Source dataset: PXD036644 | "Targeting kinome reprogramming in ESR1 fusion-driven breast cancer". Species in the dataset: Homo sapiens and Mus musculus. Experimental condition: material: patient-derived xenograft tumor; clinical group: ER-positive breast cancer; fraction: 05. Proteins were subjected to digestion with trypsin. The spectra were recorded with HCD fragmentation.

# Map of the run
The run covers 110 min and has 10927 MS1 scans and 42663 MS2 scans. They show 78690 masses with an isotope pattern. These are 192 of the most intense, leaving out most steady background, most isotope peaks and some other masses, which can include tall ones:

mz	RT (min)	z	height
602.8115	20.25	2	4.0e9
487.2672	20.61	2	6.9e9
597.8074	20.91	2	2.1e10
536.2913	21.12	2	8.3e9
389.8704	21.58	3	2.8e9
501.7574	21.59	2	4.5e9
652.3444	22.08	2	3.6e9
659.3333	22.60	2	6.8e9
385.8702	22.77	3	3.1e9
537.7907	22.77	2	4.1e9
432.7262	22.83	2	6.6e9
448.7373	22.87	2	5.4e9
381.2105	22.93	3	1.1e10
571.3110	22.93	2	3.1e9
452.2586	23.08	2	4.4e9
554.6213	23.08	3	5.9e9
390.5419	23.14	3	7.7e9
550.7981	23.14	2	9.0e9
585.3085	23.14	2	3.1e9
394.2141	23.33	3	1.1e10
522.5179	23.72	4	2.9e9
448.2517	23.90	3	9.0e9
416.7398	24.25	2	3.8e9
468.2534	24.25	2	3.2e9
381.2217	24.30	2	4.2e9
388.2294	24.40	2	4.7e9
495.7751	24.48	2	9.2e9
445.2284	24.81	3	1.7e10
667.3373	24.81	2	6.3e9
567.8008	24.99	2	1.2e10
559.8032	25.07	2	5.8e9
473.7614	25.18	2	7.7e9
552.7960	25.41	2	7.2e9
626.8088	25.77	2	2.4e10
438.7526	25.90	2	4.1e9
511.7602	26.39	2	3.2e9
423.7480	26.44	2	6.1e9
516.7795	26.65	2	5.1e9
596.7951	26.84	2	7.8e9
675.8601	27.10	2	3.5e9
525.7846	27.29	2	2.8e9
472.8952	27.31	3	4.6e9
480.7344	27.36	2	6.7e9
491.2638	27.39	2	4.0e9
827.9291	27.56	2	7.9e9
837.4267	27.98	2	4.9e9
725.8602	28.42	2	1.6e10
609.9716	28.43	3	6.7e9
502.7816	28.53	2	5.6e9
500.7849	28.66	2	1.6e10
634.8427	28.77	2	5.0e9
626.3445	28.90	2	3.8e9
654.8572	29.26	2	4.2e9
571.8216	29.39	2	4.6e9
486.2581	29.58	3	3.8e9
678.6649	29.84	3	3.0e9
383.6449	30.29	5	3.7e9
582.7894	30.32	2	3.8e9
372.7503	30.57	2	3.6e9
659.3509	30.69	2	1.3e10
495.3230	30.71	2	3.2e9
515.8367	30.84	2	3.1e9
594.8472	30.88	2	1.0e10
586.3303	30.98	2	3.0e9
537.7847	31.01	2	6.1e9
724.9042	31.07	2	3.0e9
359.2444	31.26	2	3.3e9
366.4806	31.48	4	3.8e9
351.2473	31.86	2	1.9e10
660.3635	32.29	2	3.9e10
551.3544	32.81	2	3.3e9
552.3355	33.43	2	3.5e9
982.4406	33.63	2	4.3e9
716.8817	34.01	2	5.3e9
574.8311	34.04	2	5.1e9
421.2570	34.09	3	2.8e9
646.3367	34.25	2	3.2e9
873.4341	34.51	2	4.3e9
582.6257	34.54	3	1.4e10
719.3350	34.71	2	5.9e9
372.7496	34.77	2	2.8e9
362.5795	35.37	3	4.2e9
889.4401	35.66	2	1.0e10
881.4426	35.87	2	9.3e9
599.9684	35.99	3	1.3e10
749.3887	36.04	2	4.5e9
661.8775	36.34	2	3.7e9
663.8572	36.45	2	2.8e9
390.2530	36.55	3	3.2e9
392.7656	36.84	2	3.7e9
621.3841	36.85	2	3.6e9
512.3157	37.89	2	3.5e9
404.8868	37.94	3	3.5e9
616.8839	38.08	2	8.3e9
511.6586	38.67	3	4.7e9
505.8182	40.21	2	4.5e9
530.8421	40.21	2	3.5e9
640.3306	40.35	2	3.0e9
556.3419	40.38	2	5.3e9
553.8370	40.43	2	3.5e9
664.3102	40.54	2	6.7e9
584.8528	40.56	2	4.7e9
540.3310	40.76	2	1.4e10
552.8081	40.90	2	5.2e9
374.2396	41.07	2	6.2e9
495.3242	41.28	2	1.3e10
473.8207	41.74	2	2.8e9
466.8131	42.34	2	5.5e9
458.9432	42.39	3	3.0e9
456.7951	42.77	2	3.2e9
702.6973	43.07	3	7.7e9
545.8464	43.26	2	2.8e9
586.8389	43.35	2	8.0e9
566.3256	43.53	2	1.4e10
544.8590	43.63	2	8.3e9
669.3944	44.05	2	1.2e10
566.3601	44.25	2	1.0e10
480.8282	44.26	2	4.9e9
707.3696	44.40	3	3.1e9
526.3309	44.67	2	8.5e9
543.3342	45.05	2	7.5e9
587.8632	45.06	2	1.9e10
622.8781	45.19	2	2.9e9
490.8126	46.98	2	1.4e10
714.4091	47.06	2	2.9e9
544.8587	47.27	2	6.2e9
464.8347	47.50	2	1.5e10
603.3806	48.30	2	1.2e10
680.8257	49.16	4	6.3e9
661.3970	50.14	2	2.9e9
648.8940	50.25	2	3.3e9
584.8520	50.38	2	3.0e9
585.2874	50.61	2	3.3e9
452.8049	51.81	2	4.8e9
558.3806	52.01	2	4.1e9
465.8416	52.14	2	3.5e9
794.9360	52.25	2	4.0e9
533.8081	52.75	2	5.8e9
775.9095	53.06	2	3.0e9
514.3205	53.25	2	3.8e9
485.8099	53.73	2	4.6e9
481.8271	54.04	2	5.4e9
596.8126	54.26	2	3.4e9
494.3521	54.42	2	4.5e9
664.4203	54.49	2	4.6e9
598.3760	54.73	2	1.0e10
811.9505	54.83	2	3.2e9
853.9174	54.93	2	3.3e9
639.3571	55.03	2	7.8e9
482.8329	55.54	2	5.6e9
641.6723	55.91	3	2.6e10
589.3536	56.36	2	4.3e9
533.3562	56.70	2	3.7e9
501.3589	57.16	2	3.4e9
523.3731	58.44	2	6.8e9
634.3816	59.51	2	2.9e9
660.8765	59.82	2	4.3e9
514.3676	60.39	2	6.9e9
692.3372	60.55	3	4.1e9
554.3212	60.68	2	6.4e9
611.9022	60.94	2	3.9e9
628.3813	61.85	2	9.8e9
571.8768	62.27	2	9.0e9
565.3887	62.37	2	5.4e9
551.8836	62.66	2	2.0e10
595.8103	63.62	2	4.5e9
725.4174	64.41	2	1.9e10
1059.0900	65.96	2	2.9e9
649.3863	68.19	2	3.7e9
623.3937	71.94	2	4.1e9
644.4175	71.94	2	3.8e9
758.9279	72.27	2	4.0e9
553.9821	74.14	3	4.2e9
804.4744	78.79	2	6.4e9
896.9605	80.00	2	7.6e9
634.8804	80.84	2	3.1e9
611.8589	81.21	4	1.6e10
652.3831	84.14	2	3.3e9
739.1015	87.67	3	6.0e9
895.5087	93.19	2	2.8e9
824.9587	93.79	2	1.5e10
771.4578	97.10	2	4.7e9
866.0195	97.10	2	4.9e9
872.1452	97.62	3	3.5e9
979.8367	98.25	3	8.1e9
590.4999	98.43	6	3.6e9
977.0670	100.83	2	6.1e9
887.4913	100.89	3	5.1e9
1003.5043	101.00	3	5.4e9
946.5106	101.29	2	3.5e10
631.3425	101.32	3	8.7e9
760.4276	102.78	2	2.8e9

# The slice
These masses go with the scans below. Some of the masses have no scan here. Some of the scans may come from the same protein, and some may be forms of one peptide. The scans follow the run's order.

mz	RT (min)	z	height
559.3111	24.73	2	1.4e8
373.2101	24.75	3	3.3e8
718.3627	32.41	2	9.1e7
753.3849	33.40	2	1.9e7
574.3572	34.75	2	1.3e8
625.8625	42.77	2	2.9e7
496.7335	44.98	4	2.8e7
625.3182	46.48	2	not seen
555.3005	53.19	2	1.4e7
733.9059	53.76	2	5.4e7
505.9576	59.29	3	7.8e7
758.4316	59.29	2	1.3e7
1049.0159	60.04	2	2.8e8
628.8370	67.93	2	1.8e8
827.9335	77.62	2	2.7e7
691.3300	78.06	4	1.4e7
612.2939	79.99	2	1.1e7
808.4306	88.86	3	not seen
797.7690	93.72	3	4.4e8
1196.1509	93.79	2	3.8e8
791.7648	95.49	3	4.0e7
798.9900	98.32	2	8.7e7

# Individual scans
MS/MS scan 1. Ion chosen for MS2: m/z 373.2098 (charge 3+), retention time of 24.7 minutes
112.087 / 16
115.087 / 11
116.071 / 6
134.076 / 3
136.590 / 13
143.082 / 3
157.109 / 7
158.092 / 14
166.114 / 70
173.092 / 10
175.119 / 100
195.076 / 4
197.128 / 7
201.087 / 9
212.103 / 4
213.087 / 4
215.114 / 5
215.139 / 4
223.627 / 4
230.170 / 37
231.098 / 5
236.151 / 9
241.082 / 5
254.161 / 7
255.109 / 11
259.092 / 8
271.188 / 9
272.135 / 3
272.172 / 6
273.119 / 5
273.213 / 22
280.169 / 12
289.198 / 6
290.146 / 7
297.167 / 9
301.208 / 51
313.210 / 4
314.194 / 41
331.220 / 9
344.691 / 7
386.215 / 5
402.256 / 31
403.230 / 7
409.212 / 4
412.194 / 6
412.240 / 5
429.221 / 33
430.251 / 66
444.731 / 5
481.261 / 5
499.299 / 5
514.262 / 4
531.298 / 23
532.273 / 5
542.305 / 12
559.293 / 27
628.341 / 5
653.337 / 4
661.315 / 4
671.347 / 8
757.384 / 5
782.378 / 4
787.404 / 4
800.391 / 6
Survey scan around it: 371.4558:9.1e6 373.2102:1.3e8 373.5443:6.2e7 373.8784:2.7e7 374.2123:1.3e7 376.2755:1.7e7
ID: [TMT6plex]-AEELDRR (prob. 99%)
Source protein: Secretory carrier-associated membrane protein 3 (SCAMP3, O14828)
Fragment matches: y1 (175.12), y2 (331.22), y2++ (166.11), y3++ (223.63), y4++ (280.17), y5++ (344.69), y6++ (409.21), b1 (301.21), b2 (430.25), b3 (559.29), b5 (787.40), y1-H2O (157.11), y1-NH3 (158.09), y2-H2O (313.21), y2-NH3 (314.19), y3-NH3 (429.22), y3-NH3++ (215.11), y4-NH3 (542.31), y5-NH3 (671.35), y6-NH3 (800.39), b2-H2O (412.24), a1 (273.21), a2 (402.26), a3 (531.30), internal EE-CO (231.10), internal EE-H2O (241.08), internal EE (259.09), internal DR (272.14), internal ELDR (514.26), imm R-NH3 (112.09), tag ion (230.17)

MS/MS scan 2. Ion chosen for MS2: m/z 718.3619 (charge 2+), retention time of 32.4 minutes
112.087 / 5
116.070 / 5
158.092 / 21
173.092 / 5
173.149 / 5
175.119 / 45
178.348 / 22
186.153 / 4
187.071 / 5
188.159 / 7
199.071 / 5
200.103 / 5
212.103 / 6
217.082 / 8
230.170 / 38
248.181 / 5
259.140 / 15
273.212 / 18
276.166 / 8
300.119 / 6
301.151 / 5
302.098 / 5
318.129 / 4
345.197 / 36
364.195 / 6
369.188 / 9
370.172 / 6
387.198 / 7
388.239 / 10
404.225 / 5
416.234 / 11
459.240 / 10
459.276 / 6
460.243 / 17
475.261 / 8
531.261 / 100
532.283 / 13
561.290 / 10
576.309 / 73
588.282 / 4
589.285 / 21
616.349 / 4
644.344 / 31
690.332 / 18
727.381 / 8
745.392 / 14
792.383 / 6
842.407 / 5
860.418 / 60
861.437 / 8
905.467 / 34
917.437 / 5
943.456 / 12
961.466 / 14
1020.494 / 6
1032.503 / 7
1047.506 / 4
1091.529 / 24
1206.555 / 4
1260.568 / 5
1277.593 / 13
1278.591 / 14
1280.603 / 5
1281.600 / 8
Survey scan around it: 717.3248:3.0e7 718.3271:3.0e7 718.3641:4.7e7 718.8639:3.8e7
ID: [TMT6plex]-DADLTDTAQTR (prob. 99%)
Source protein: GDP-L-fucose synthase (GFUS, Q13630)
Fragment matches: y1 (175.12), y2 (276.17), y3 (404.23), y4 (475.26), y5 (576.31), y7 (792.38), y8 (905.47), y9 (1020.49), y10 (1091.53), b1 (345.20), b2 (416.23), b3 (531.26), b4 (644.34), b5 (745.39), b6 (860.42), b7 (961.47), b8 (1032.50), y1-NH3 (158.09), y2-NH3 (259.14), y3-NH3 (387.20), b5-H2O (727.38), b6-H2O (842.41), b7-H2O (943.46), a2 (388.24), a4 (616.35), internal TA (173.09), internal AD (187.07), internal TD-H2O (199.07), internal AQ (200.10), internal TD (217.08), internal TDT-H2O (300.12), internal TAQ (301.15), internal TDT (318.13), imm R-NH3 (112.09), tag ion (230.17)

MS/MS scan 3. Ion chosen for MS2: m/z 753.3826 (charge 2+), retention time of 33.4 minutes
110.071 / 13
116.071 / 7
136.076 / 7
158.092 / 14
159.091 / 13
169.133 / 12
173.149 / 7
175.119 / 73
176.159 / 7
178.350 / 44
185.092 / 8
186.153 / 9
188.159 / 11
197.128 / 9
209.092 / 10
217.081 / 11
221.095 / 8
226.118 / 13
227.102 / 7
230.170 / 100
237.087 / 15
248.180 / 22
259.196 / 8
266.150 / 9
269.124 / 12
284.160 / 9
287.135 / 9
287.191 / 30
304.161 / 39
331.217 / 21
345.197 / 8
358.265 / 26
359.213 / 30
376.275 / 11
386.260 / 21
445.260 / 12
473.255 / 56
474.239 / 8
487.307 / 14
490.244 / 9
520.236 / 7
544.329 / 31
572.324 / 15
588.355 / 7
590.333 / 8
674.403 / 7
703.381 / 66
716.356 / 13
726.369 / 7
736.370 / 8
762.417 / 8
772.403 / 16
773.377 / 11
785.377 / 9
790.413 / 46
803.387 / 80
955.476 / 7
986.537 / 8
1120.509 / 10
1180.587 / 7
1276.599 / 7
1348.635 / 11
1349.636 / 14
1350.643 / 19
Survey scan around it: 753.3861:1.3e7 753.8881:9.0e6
ID: [TMT6plex]-GVTTDSPVSEER (prob. 99%)
Source protein: Latent-transforming growth factor beta-binding protein 3 (LTBP3, Q9NS15)
Fragment matches: y1 (175.12), y2 (304.16), y4 (520.24), y6 (716.36), y7 (803.39), y10 (1120.51), b1 (287.19), b2 (386.26), b3 (487.31), b4 (588.36), b5 (703.38), b6 (790.41), b8 (986.54), y1-NH3 (158.09), y2-NH3 (287.14), y7-H2O (785.38), b6-H2O (772.40), a1 (259.20), a2 (358.27), a6 (762.42), internal PV-CO (169.13), internal SP (185.09), internal PV (197.13), internal TD (217.08), internal SPV-H2O (266.15), internal SPV (284.16), tag ion (230.17)

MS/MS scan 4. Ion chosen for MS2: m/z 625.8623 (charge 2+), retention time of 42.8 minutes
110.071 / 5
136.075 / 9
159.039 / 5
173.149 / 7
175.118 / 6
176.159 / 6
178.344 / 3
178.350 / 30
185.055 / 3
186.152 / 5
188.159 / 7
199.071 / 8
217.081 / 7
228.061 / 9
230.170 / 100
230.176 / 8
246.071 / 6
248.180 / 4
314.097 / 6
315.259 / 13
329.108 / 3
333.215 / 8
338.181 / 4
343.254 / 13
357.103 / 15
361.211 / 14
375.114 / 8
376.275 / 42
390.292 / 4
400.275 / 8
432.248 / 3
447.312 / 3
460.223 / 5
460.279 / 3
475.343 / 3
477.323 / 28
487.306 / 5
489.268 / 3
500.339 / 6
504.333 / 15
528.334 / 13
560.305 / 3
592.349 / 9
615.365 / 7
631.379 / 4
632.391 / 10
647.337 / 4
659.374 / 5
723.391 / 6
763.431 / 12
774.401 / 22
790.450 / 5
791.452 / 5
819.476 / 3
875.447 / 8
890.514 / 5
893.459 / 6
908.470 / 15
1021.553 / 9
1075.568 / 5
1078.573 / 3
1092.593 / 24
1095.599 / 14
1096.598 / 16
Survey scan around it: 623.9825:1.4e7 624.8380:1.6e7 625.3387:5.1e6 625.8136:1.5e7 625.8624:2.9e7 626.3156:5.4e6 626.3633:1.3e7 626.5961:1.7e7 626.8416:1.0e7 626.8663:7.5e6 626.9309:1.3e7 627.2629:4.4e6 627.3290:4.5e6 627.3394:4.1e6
ID: [TMT6plex]-LGQMDTK[TMT6plex] (prob. 99%)
Source protein: SEC14-like protein 5 (SEC14L5, O43304) (or a close relative)
Fragment matches: y1 (376.28), y2 (477.32), y3 (592.35), y4 (723.39), y6 (908.47), b1 (343.25), b2 (400.28), b3 (528.33), b4 (659.37), b5 (774.40), b6 (875.45), a1 (315.26), a3 (500.34), a4 (631.38), tag ion (230.17)

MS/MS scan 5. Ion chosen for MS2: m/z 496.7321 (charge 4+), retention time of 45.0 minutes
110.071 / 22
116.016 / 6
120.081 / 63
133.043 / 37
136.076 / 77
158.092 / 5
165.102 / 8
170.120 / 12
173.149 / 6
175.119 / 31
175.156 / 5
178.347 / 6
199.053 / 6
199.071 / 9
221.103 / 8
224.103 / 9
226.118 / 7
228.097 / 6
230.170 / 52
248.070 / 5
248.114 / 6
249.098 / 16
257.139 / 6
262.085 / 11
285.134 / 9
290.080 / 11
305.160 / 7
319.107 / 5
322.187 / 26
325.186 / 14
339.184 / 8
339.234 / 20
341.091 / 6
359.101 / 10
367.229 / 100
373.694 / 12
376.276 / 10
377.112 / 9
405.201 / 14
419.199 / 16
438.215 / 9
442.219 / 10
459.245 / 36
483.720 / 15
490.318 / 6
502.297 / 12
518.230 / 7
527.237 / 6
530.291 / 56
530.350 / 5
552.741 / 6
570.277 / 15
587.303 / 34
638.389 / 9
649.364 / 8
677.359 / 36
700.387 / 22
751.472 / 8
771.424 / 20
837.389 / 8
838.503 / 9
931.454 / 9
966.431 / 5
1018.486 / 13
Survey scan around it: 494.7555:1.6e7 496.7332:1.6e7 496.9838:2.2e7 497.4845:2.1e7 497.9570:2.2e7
ID: [TMT6plex]-HYFC[Carbamidomethyl]ESC[Carbamidomethyl]ALQHFR (prob. 99%)
Source protein: E3 ubiquitin-protein ligase RNF113A (RNF113A, O15541)
Fragment matches: y1 (175.12), y2 (322.19), y3 (459.25), y4 (587.30), y5 (700.39), y6 (771.42), y7 (931.45), y8 (1018.49), b1 (367.23), b2 (530.29), b3 (677.36), b3++ (339.18), b4 (837.39), b4++ (419.20), b5 (966.43), b5++ (483.72), b6++ (527.24), y1-NH3 (158.09), y2-NH3 (305.16), y3-NH3 (442.22), y4-NH3 (570.28), b6-H2O++ (518.23), a1 (339.23), a2 (502.30), a3 (649.36), internal SC[Carbamidomethyl] (248.07), internal HF-CO (257.14), internal C[Carbamidomethyl]E-CO (262.09), internal HF (285.13), internal C[Carbamidomethyl]E (290.08), internal SC[Carbamidomethyl]A (319.11), internal C[Carbamidomethyl]ES-H2O (359.10), internal C[Carbamidomethyl]ES (377.11), imm H (110.07), imm F (120.08), imm C(cam) (133.04), imm Y (136.08), tag ion (230.17)

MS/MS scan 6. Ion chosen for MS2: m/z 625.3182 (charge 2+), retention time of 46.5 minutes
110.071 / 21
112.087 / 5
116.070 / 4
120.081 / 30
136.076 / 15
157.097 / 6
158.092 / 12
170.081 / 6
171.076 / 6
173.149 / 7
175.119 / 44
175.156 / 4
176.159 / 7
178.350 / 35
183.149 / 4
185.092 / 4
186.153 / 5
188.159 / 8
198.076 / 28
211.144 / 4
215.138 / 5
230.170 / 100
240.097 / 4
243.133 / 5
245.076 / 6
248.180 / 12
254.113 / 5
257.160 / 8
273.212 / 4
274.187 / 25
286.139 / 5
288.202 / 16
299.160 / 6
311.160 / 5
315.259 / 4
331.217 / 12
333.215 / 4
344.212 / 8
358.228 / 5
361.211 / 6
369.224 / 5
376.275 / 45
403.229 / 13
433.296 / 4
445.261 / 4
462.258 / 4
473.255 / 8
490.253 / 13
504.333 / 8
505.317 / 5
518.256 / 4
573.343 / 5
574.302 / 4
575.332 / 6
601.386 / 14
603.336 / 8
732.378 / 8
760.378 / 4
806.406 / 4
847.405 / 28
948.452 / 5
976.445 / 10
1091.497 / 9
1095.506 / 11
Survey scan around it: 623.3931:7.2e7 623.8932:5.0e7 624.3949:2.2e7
ID: [TMT6plex]-MELEDEVR (prob. 99%)
Source protein: Apolipoprotein B-100 (Apob, E9Q414, Mus musculus)
Fragment matches: y1 (175.12), y2 (274.19), y3 (403.23), y4 (518.26), y6 (760.38), b1 (361.21), b2 (490.25), b3 (603.34), b4 (732.38), b5 (847.41), b6 (976.45), y1-NH3 (158.09), y2-NH3 (257.16), a1 (333.22), a2 (462.26), a6 (948.45), imm R-NH3 (112.09), tag ion (230.17)

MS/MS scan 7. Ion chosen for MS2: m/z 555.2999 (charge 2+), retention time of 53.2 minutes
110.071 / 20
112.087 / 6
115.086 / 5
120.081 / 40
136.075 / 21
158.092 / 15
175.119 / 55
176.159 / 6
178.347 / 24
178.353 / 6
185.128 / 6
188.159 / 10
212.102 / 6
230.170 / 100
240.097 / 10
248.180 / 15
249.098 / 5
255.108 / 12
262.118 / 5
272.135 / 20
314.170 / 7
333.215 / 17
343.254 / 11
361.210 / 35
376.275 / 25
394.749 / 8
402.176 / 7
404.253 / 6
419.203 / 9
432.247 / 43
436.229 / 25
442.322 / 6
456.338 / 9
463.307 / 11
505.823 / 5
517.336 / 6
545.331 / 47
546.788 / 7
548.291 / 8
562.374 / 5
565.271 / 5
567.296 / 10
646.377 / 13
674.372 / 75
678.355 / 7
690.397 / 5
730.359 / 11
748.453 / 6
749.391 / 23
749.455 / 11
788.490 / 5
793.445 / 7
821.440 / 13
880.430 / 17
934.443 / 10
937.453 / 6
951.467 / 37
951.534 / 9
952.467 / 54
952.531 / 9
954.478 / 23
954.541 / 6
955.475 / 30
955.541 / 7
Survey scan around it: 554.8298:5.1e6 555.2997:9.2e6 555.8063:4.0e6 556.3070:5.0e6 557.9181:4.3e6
ID: [TMT6plex]-MALEFNR (prob. 99%)
Source protein: TNFAIP3-interacting protein 1 (TNIP1, Q15025)
Fragment matches: y1 (175.12), y3 (436.23), y4 (565.27), y5 (678.36), y6 (749.39), b1 (361.21), b2 (432.25), b3 (545.33), b4 (674.37), b5 (821.44), y1-NH3 (158.09), y2-NH3 (272.14), y3-NH3 (419.20), a1 (333.22), a2 (404.25), a3 (517.34), a4 (646.38), a5 (793.45), precursor-NH3++ (546.79), internal AL (185.13), internal FN (262.12), internal ALE (314.17), imm R-NH3 (112.09), imm F (120.08), tag ion (230.17)

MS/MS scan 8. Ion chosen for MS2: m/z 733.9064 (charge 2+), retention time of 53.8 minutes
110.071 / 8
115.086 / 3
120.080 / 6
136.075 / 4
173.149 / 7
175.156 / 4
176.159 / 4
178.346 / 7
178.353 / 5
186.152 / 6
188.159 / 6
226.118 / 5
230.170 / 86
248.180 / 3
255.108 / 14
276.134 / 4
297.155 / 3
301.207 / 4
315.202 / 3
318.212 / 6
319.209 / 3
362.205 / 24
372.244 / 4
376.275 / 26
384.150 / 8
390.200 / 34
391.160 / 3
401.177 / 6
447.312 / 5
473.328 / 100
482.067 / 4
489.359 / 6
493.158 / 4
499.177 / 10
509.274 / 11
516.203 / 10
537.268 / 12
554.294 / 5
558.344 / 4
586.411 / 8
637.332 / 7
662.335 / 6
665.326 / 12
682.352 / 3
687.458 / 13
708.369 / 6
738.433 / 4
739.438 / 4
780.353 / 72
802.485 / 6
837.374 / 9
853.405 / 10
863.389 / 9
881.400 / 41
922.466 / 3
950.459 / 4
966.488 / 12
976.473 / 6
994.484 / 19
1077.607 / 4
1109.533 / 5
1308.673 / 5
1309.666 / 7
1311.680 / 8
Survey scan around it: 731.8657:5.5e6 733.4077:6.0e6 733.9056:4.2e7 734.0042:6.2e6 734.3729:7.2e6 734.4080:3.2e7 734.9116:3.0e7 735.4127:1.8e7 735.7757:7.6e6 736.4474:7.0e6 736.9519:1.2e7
ID: [TMT6plex]-C[Carbamidomethyl]FQDTLPK[TMT6plex] (prob. 99%)
Source protein: Latent-transforming growth factor beta-binding protein 3 (LTBP3, Q9NS15)
Fragment matches: y1 (376.28), y2 (473.33), y3 (586.41), y4 (687.46), y5 (802.49), y7 (1077.61), b1 (390.20), b2 (537.27), b3 (665.33), b4 (780.35), b5 (881.40), b6 (994.48), b5-H2O (863.39), b6-H2O (976.47), a1 (362.21), a2 (509.27), a3 (637.33), a5 (853.41), a6 (966.49), internal FQ (276.13), internal FQD (391.16), imm F (120.08), tag ion (230.17)

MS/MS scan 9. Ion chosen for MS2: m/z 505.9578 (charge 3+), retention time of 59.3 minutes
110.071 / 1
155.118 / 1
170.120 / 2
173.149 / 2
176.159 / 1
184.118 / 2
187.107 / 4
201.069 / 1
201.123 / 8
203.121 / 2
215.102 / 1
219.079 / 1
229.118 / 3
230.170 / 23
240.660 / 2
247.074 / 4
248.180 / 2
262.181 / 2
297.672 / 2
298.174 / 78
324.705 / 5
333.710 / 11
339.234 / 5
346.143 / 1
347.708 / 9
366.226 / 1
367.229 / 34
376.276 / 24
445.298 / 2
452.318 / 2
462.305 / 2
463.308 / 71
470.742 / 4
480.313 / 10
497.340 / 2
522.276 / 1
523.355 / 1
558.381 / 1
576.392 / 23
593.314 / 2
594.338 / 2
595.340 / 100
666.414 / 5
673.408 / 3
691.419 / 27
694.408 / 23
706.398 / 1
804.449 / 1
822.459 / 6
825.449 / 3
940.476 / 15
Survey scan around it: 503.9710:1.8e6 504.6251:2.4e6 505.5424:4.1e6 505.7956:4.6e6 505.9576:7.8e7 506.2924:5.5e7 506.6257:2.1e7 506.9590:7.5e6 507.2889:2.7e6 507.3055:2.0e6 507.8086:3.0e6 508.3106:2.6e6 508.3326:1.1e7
ID: [TMT6plex]-HLDVMDLSK[TMT6plex] (prob. 99%)
Source protein: Leucine-rich repeat-containing protein 57 (LRRC57, Q8N9N7)
Fragment matches: y1 (376.28), y2 (463.31), y3 (576.39), y4 (691.42), y5 (822.46), b1 (367.23), b1++ (184.12), b2 (480.31), b2++ (240.66), b3 (595.34), b3++ (298.17), b4 (694.41), b4++ (347.71), b5 (825.45), b6 (940.48), b6++ (470.74), y2-H2O (445.30), y3-H2O (558.38), y4-H2O (673.41), y5-H2O (804.45), b2-H2O (462.31), a1 (339.23), a2 (452.32), a4 (666.41), internal DV-CO (187.11), internal LS (201.12), internal DV (215.10), internal MD-CO (219.08), internal LD (229.12), internal MD (247.07), internal DVM (346.14), imm H (110.07), tag ion (230.17)

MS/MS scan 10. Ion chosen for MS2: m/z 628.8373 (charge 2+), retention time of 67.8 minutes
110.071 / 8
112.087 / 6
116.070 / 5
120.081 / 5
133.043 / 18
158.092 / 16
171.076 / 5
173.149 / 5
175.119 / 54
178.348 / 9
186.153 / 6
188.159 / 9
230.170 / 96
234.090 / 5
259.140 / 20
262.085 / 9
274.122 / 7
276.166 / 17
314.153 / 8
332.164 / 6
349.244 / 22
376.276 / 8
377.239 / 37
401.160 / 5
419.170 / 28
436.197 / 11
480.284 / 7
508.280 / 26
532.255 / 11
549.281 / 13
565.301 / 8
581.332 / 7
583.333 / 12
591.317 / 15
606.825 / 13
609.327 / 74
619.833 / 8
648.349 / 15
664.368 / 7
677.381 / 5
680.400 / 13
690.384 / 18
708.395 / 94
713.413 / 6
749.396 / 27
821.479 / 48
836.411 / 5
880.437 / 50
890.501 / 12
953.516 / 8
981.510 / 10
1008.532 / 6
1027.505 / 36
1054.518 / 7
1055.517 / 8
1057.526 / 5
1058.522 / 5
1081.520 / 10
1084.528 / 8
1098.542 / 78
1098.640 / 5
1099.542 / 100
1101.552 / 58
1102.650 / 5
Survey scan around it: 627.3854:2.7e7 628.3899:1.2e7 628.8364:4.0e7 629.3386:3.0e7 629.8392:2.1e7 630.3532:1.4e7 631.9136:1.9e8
ID: [TMT6plex]-FMTVLC[Carbamidomethyl]TR (prob. 99%)
Source protein: Annexin A6 (Anxa6, P14824, Mus musculus)
Fragment matches: y1 (175.12), y2 (276.17), y3 (436.20), y4 (549.28), y5 (648.35), y6 (749.40), y7 (880.44), b1 (377.24), b2 (508.28), b3 (609.33), b4 (708.40), b5 (821.48), b6 (981.51), y1-NH3 (158.09), y2-NH3 (259.14), y3-NH3 (419.17), y4-NH3 (532.26), b3-H2O (591.32), b4-H2O (690.38), a1 (349.24), a2 (480.28), a3 (581.33), a4 (680.40), a6 (953.52), precursor-H2O++ (619.83), internal C[Carbamidomethyl]T-CO (234.09), internal C[Carbamidomethyl]T (262.09), internal LC[Carbamidomethyl] (274.12), internal MTV-H2O (314.15), internal MTV (332.16), imm R-NH3 (112.09), imm F (120.08), imm C(cam) (133.04), tag ion (230.17)

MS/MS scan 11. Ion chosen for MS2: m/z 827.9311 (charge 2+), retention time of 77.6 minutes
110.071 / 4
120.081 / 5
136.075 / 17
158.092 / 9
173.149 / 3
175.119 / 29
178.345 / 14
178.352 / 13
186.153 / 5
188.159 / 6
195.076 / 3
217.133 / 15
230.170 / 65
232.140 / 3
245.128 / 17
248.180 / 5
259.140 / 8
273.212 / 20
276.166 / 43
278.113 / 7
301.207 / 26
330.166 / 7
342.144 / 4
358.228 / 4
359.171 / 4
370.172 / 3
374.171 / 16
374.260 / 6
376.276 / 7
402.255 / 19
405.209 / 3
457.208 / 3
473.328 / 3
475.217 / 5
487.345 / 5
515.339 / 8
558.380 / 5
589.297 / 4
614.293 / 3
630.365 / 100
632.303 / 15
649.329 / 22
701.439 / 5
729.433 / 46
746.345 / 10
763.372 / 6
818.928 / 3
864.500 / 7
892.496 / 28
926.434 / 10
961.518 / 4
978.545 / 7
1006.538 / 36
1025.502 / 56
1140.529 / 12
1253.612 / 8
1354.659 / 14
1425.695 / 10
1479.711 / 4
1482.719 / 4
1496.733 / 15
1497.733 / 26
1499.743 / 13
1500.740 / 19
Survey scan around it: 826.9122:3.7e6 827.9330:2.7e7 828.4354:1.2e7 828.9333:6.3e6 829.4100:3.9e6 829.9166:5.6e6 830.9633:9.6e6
ID: [TMT6plex]-ATLDVYNPFETR (prob. 99%)
Source protein: Secretory carrier-associated membrane protein 3 (SCAMP3, O14828)
Fragment matches: y1 (175.12), y2 (276.17), y3 (405.21), y5 (649.33), y6 (763.37), y7 (926.43), y8 (1025.50), y9 (1140.53), y10 (1253.61), y11 (1354.66), b1 (301.21), b2 (402.26), b3 (515.34), b4 (630.37), b5 (729.43), b6 (892.50), b7 (1006.54), y1-NH3 (158.09), y2-NH3 (259.14), y5-NH3 (632.30), y6-NH3 (746.35), a1 (273.21), a2 (374.26), a3 (487.35), a5 (701.44), a6 (864.50), a7 (978.55), precursor-H2O++ (818.93), internal PF-CO (217.13), internal PF (245.13), internal YN (278.11), internal TLD (330.17), internal NPF (359.17), internal PFE (374.17), internal PFET (475.22), imm F (120.08), imm Y (136.08), tag ion (230.17)

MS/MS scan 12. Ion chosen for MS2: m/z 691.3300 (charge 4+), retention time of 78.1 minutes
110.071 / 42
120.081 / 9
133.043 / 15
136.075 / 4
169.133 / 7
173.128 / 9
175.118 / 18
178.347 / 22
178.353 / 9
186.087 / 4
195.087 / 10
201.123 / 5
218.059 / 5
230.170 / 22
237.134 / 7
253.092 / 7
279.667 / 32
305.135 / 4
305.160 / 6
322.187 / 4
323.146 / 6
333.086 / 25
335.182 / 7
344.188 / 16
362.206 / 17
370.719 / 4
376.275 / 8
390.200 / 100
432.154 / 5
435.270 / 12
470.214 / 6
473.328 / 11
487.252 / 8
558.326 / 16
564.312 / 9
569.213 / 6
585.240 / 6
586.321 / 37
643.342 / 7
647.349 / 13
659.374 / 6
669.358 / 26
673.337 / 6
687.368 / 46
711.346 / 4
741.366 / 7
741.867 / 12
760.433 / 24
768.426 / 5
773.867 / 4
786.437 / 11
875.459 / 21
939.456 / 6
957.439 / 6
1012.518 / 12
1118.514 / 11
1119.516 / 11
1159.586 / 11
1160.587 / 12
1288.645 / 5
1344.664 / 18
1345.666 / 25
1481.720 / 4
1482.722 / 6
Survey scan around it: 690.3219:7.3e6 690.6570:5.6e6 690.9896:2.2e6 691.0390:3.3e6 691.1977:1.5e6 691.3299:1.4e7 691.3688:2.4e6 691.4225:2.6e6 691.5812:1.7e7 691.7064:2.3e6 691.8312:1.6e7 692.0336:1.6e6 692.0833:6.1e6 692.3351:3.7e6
ID: [TMT6plex]-C[Carbamidomethyl]PVTVC[Carbamidomethyl]GDVHGQFHDLM[Oxidation]ELFR (prob. 99%)
Source protein: Serine/threonine-protein phosphatase 2A catalytic subunit alpha isoform (PPP2CA, P67775) (or a close relative)
Fragment matches: y1 (175.12), y2 (322.19), y3 (435.27), y4 (564.31), y5 (711.35), y7 (939.46), b1 (390.20), b2 (487.25), b3 (586.32), b4 (687.37), b5 (786.44), b8 (1118.51), y2-NH3 (305.16), y5-CH4SO (647.35), y6-CH4SO (760.43), y7-CH4SO (875.46), y8-CH4SO (1012.52), y9-CH4SO (1159.59), y11-CH4SO (1344.66), y12-CH4SO (1481.72), b4-H2O (669.36), b5-H2O (768.43), a1 (362.21), a3 (558.33), a4 (659.37), internal VT-CO (173.13), internal GQ (186.09), internal HG (195.09), internal VT (201.12), internal C[Carbamidomethyl]G (218.06), internal VH (237.13), internal HD (253.09), internal HGQ (323.15), internal C[Carbamidomethyl]GD (333.09), internal VC[Carbamidomethyl]GD (432.15), internal HGQF (470.21), imm H (110.07), imm F (120.08), imm C(cam) (133.04), tag ion (230.17), b8 isotope (1119.52), y9-CH4SO isotope (1160.59), y11-CH4SO isotope (1345.67), y12-CH4SO isotope (1482.72)

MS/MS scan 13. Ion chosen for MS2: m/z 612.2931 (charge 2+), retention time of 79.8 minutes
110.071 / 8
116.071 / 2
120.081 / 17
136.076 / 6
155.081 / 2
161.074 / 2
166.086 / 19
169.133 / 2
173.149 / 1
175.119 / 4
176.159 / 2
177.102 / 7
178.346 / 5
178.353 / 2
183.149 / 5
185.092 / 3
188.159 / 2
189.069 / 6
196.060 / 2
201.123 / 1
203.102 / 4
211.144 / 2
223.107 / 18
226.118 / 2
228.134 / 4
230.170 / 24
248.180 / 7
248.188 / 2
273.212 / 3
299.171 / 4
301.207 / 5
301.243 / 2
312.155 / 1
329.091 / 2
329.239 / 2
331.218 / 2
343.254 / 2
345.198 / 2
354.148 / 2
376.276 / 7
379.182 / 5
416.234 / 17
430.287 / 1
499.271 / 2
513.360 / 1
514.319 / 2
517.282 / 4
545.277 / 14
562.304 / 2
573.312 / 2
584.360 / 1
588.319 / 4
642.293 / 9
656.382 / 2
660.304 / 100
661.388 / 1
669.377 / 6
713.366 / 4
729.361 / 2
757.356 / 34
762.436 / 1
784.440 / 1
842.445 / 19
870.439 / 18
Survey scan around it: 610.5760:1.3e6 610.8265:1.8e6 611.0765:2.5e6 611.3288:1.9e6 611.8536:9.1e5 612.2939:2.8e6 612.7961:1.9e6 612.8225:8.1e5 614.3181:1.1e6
ID: [TMT6plex]-ADEDPIMGF (prob. 99%)
Source protein: Nuclear transport factor 2 (NUTF2, P61970)
Fragment matches: y1 (166.09), y2 (223.11), y3 (354.15), b1 (301.21), b2 (416.23), b3 (545.28), b4 (660.30), b5 (757.36), b6 (870.44), b4-H2O (642.29), a1 (273.21), a3 (517.28), a5 (729.36), a6 (842.45), internal MG-CO (161.07), internal PI-CO (183.15), internal MG (189.07), internal PI (211.14), imm F (120.08), tag ion (230.17)

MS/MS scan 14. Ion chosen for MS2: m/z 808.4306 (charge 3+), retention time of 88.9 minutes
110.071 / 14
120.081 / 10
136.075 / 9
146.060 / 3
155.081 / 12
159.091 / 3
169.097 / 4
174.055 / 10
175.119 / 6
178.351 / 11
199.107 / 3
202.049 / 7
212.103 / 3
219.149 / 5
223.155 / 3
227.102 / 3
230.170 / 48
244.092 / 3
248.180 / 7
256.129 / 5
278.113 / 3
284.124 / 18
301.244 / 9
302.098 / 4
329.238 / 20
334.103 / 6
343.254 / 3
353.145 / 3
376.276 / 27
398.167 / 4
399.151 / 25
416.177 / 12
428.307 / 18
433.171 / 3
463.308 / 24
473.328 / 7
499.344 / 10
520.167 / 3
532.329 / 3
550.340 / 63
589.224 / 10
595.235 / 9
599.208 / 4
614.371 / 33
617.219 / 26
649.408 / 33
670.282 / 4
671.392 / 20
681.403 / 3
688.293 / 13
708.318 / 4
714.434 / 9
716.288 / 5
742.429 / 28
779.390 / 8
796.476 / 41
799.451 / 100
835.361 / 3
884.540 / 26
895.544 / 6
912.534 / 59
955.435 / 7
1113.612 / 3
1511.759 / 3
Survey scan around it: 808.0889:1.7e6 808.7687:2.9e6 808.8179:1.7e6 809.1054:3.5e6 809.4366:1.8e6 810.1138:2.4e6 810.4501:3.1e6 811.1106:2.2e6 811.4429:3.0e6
ID: [TMT6plex]-VVADGAGLPGEDW[Dioxidation]VFVSSK[TMT6plex] (prob. 90%)
Source protein: GDP-L-fucose synthase (GFUS, Q13630)
Fragment matches: y1 (376.28), y2 (463.31), y3 (550.34), y4 (649.41), y5 (796.48), y6 (895.54), y7 (1113.61), y11 (1511.76), b1 (329.24), b2 (428.31), b3 (499.34), b4 (614.37), b5 (671.39), b6 (742.43), b7 (799.45), b8 (912.53), y2-H2O++ (223.16), y3-H2O (532.33), a1 (301.24), a6 (714.43), a8 (884.54), internal PG (155.08), internal ADG (244.09), internal PGE (284.12), internal GED (302.10), internal DW[Dioxidation] (334.10), internal PGED (399.15), internal DW[Dioxidation]V (433.17), internal GEDW[Dioxidation] (520.17), internal PGEDW[Dioxidation] (617.22), internal PGEDW[Dioxidation]V (716.29), imm F (120.08), imm W (159.09), tag ion (230.17)

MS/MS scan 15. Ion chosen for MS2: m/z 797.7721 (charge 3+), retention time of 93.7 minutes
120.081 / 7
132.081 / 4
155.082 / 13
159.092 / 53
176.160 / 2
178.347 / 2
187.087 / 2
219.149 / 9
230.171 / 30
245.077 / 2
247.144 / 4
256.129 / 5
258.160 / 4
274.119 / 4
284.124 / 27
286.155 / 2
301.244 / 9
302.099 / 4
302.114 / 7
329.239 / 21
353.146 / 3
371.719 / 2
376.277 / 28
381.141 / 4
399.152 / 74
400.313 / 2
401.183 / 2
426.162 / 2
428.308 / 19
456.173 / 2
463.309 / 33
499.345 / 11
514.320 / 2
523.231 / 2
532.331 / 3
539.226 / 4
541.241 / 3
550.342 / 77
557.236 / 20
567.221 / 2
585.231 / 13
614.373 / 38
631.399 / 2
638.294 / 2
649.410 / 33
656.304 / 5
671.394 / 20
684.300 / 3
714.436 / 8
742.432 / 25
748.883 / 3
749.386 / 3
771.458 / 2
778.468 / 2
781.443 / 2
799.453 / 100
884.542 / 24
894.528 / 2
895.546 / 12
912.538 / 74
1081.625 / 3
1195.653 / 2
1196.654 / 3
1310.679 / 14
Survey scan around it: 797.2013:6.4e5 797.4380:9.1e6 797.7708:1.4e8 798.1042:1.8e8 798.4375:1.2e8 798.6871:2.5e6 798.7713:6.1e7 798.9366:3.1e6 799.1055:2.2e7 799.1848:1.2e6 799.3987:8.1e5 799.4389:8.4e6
Against scan 14, this peptide measures about 31.98 Da lighter. The peaks in common include that scan's b6, b7, b8, y1, y2, y3, y4 and y6. Moved by the same mass: that scan's y7 to 1081.63.
ID: [TMT6plex]-VVADGAGLPGEDWVFVSSK[TMT6plex] (prob. 99%)
Source protein: GDP-L-fucose synthase (GFUS, Q13630)
Fragment matches: y1 (376.28), y2 (463.31), y3 (550.34), y4 (649.41), y6 (895.55), y7 (1081.63), y8 (1196.65), b1 (329.24), b2 (428.31), b3 (499.35), b4 (614.37), b5 (671.39), b6 (742.43), b7 (799.45), b8 (912.54), b11 (1195.65), b12 (1310.68), y3-H2O (532.33), y4-H2O (631.40), y5-H2O (778.47), b7-H2O (781.44), b8-H2O (894.53), a1 (301.24), a2 (400.31), a6 (714.44), a7 (771.46), a8 (884.54), internal PG (155.08), internal VF-CO (219.15), internal ED (245.08), internal VF (247.14), internal WV-CO (258.16), internal DW-CO (274.12), internal PGE (284.12), internal WV (286.16), internal GED (302.10), internal DW (302.11), internal PGED (399.15), internal DWV (401.18), internal PGEDW (585.23), internal PGEDWV (684.30), imm F (120.08), imm W (159.09), tag ion (230.17)

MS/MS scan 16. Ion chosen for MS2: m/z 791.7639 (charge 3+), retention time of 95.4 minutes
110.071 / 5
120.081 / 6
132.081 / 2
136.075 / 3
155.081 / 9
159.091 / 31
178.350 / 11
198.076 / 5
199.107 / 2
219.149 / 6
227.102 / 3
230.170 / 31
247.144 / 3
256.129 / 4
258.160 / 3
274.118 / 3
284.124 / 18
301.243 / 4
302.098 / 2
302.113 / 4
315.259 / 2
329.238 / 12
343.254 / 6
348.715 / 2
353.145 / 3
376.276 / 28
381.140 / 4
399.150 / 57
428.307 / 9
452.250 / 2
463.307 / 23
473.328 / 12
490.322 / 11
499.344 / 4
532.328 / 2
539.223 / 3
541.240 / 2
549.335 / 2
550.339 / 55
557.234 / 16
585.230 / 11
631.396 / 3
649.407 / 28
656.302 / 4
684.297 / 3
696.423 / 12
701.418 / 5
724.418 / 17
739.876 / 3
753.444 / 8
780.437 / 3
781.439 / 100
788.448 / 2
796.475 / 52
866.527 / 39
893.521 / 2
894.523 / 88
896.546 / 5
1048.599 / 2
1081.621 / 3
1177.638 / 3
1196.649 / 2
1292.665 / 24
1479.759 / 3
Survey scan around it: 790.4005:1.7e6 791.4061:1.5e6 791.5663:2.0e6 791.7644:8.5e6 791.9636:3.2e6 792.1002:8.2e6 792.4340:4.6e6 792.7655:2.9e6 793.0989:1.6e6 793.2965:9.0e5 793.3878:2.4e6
Relative to scan 15, the neutral mass is about 18.02 Da lighter. The peaks in common include scan 15's b2, b3, y1, y2, y3, y4, y7 and y8. Moved by the same mass: scan 15's b6 to 724.42, b7 to 781.44, b8 to 894.52, b11 to 1177.64, b12 to 1292.67.
ID: [TMT6plex]-VVAD[Dehydrated]GAGLPGEDWVFVSSK[TMT6plex] (prob. 85%); or something unlisted (prob. 15%)
Source protein: GDP-L-fucose synthase (GFUS, Q13630)
Fragment matches: y1 (376.28), y2 (463.31), y3 (550.34), y4 (649.41), y5 (796.48), y7 (1081.62), y8 (1196.65), y11 (1479.76), b1 (329.24), b2 (428.31), b3 (499.34), b6 (724.42), b7 (781.44), b8 (894.52), b10 (1048.60), b11 (1177.64), b12 (1292.67), y3-H2O (532.33), y4-H2O (631.40), a1 (301.24), a6 (696.42), a7 (753.44), a8 (866.53), internal PG (155.08), internal VF-CO (219.15), internal VF (247.14), internal DW-CO (274.12), internal PGE (284.12), internal GED (302.10), internal DW (302.11), internal PGED (399.15), internal PGEDW (585.23), internal PGEDWV (684.30), imm F (120.08), imm W (159.09), tag ion (230.17)

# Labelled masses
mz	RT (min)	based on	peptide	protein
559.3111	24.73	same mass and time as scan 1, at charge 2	[TMT6plex]-AEELDRR	SCAMP3
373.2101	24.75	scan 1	[TMT6plex]-AEELDRR	SCAMP3
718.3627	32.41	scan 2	[TMT6plex]-DADLTDTAQTR	GFUS
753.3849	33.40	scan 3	[TMT6plex]-GVTTDSPVSEER	LTBP3
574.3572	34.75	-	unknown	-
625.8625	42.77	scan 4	[TMT6plex]-LGQMDTK[TMT6plex]	SEC14L5 (or a close relative)
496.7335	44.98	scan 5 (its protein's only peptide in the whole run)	[TMT6plex]-HYFC[Carbamidomethyl]ESC[Carbamidomethyl]ALQHFR	RNF113A (rests on one peptide)
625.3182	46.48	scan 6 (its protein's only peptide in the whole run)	[TMT6plex]-MELEDEVR	Apob (rests on one peptide)
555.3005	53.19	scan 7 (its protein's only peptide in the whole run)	[TMT6plex]-MALEFNR	TNIP1 (rests on one peptide)
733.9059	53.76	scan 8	[TMT6plex]-C[Carbamidomethyl]FQDTLPK[TMT6plex]	LTBP3
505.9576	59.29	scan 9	[TMT6plex]-HLDVMDLSK[TMT6plex]	LRRC57
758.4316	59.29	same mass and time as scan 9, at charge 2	[TMT6plex]-HLDVMDLSK[TMT6plex]	LRRC57
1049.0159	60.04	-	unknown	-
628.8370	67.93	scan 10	[TMT6plex]-FMTVLC[Carbamidomethyl]TR	Anxa6
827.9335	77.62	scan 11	[TMT6plex]-ATLDVYNPFETR	SCAMP3
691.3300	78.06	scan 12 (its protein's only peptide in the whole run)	[TMT6plex]-C[Carbamidomethyl]PVTVC[Carbamidomethyl]GDVHGQFHDLM[Oxidation]ELFR	PPP2CA (or a close relative) (rests on one peptide)
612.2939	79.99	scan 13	[TMT6plex]-ADEDPIMGF	NUTF2
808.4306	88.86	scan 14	[TMT6plex]-VVADGAGLPGEDW[Dioxidation]VFVSSK[TMT6plex]	GFUS
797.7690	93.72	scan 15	[TMT6plex]-VVADGAGLPGEDWVFVSSK[TMT6plex]	GFUS
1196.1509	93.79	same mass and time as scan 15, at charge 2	[TMT6plex]-VVADGAGLPGEDWVFVSSK[TMT6plex]	GFUS
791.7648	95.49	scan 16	[TMT6plex]-VVAD[Dehydrated]GAGLPGEDWVFVSSK[TMT6plex]	GFUS
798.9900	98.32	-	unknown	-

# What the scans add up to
- Scans 1 and 11: 2 peptides of Secretory carrier-associated membrane protein 3 (SCAMP3, O14828). These scans cover residues 36-47 and 110-116 of its 347 residues.
- Scans 2, 14, 15 and 16: 2 peptides of GDP-L-fucose synthase (GFUS, Q13630). These scans cover residues 26-55 of its 321 residues.
- Scans 3 and 8: 2 peptides of Latent-transforming growth factor beta-binding protein 3 (LTBP3, Q9NS15). These scans cover residues 279-286 and 511-522 of its 1303 residues.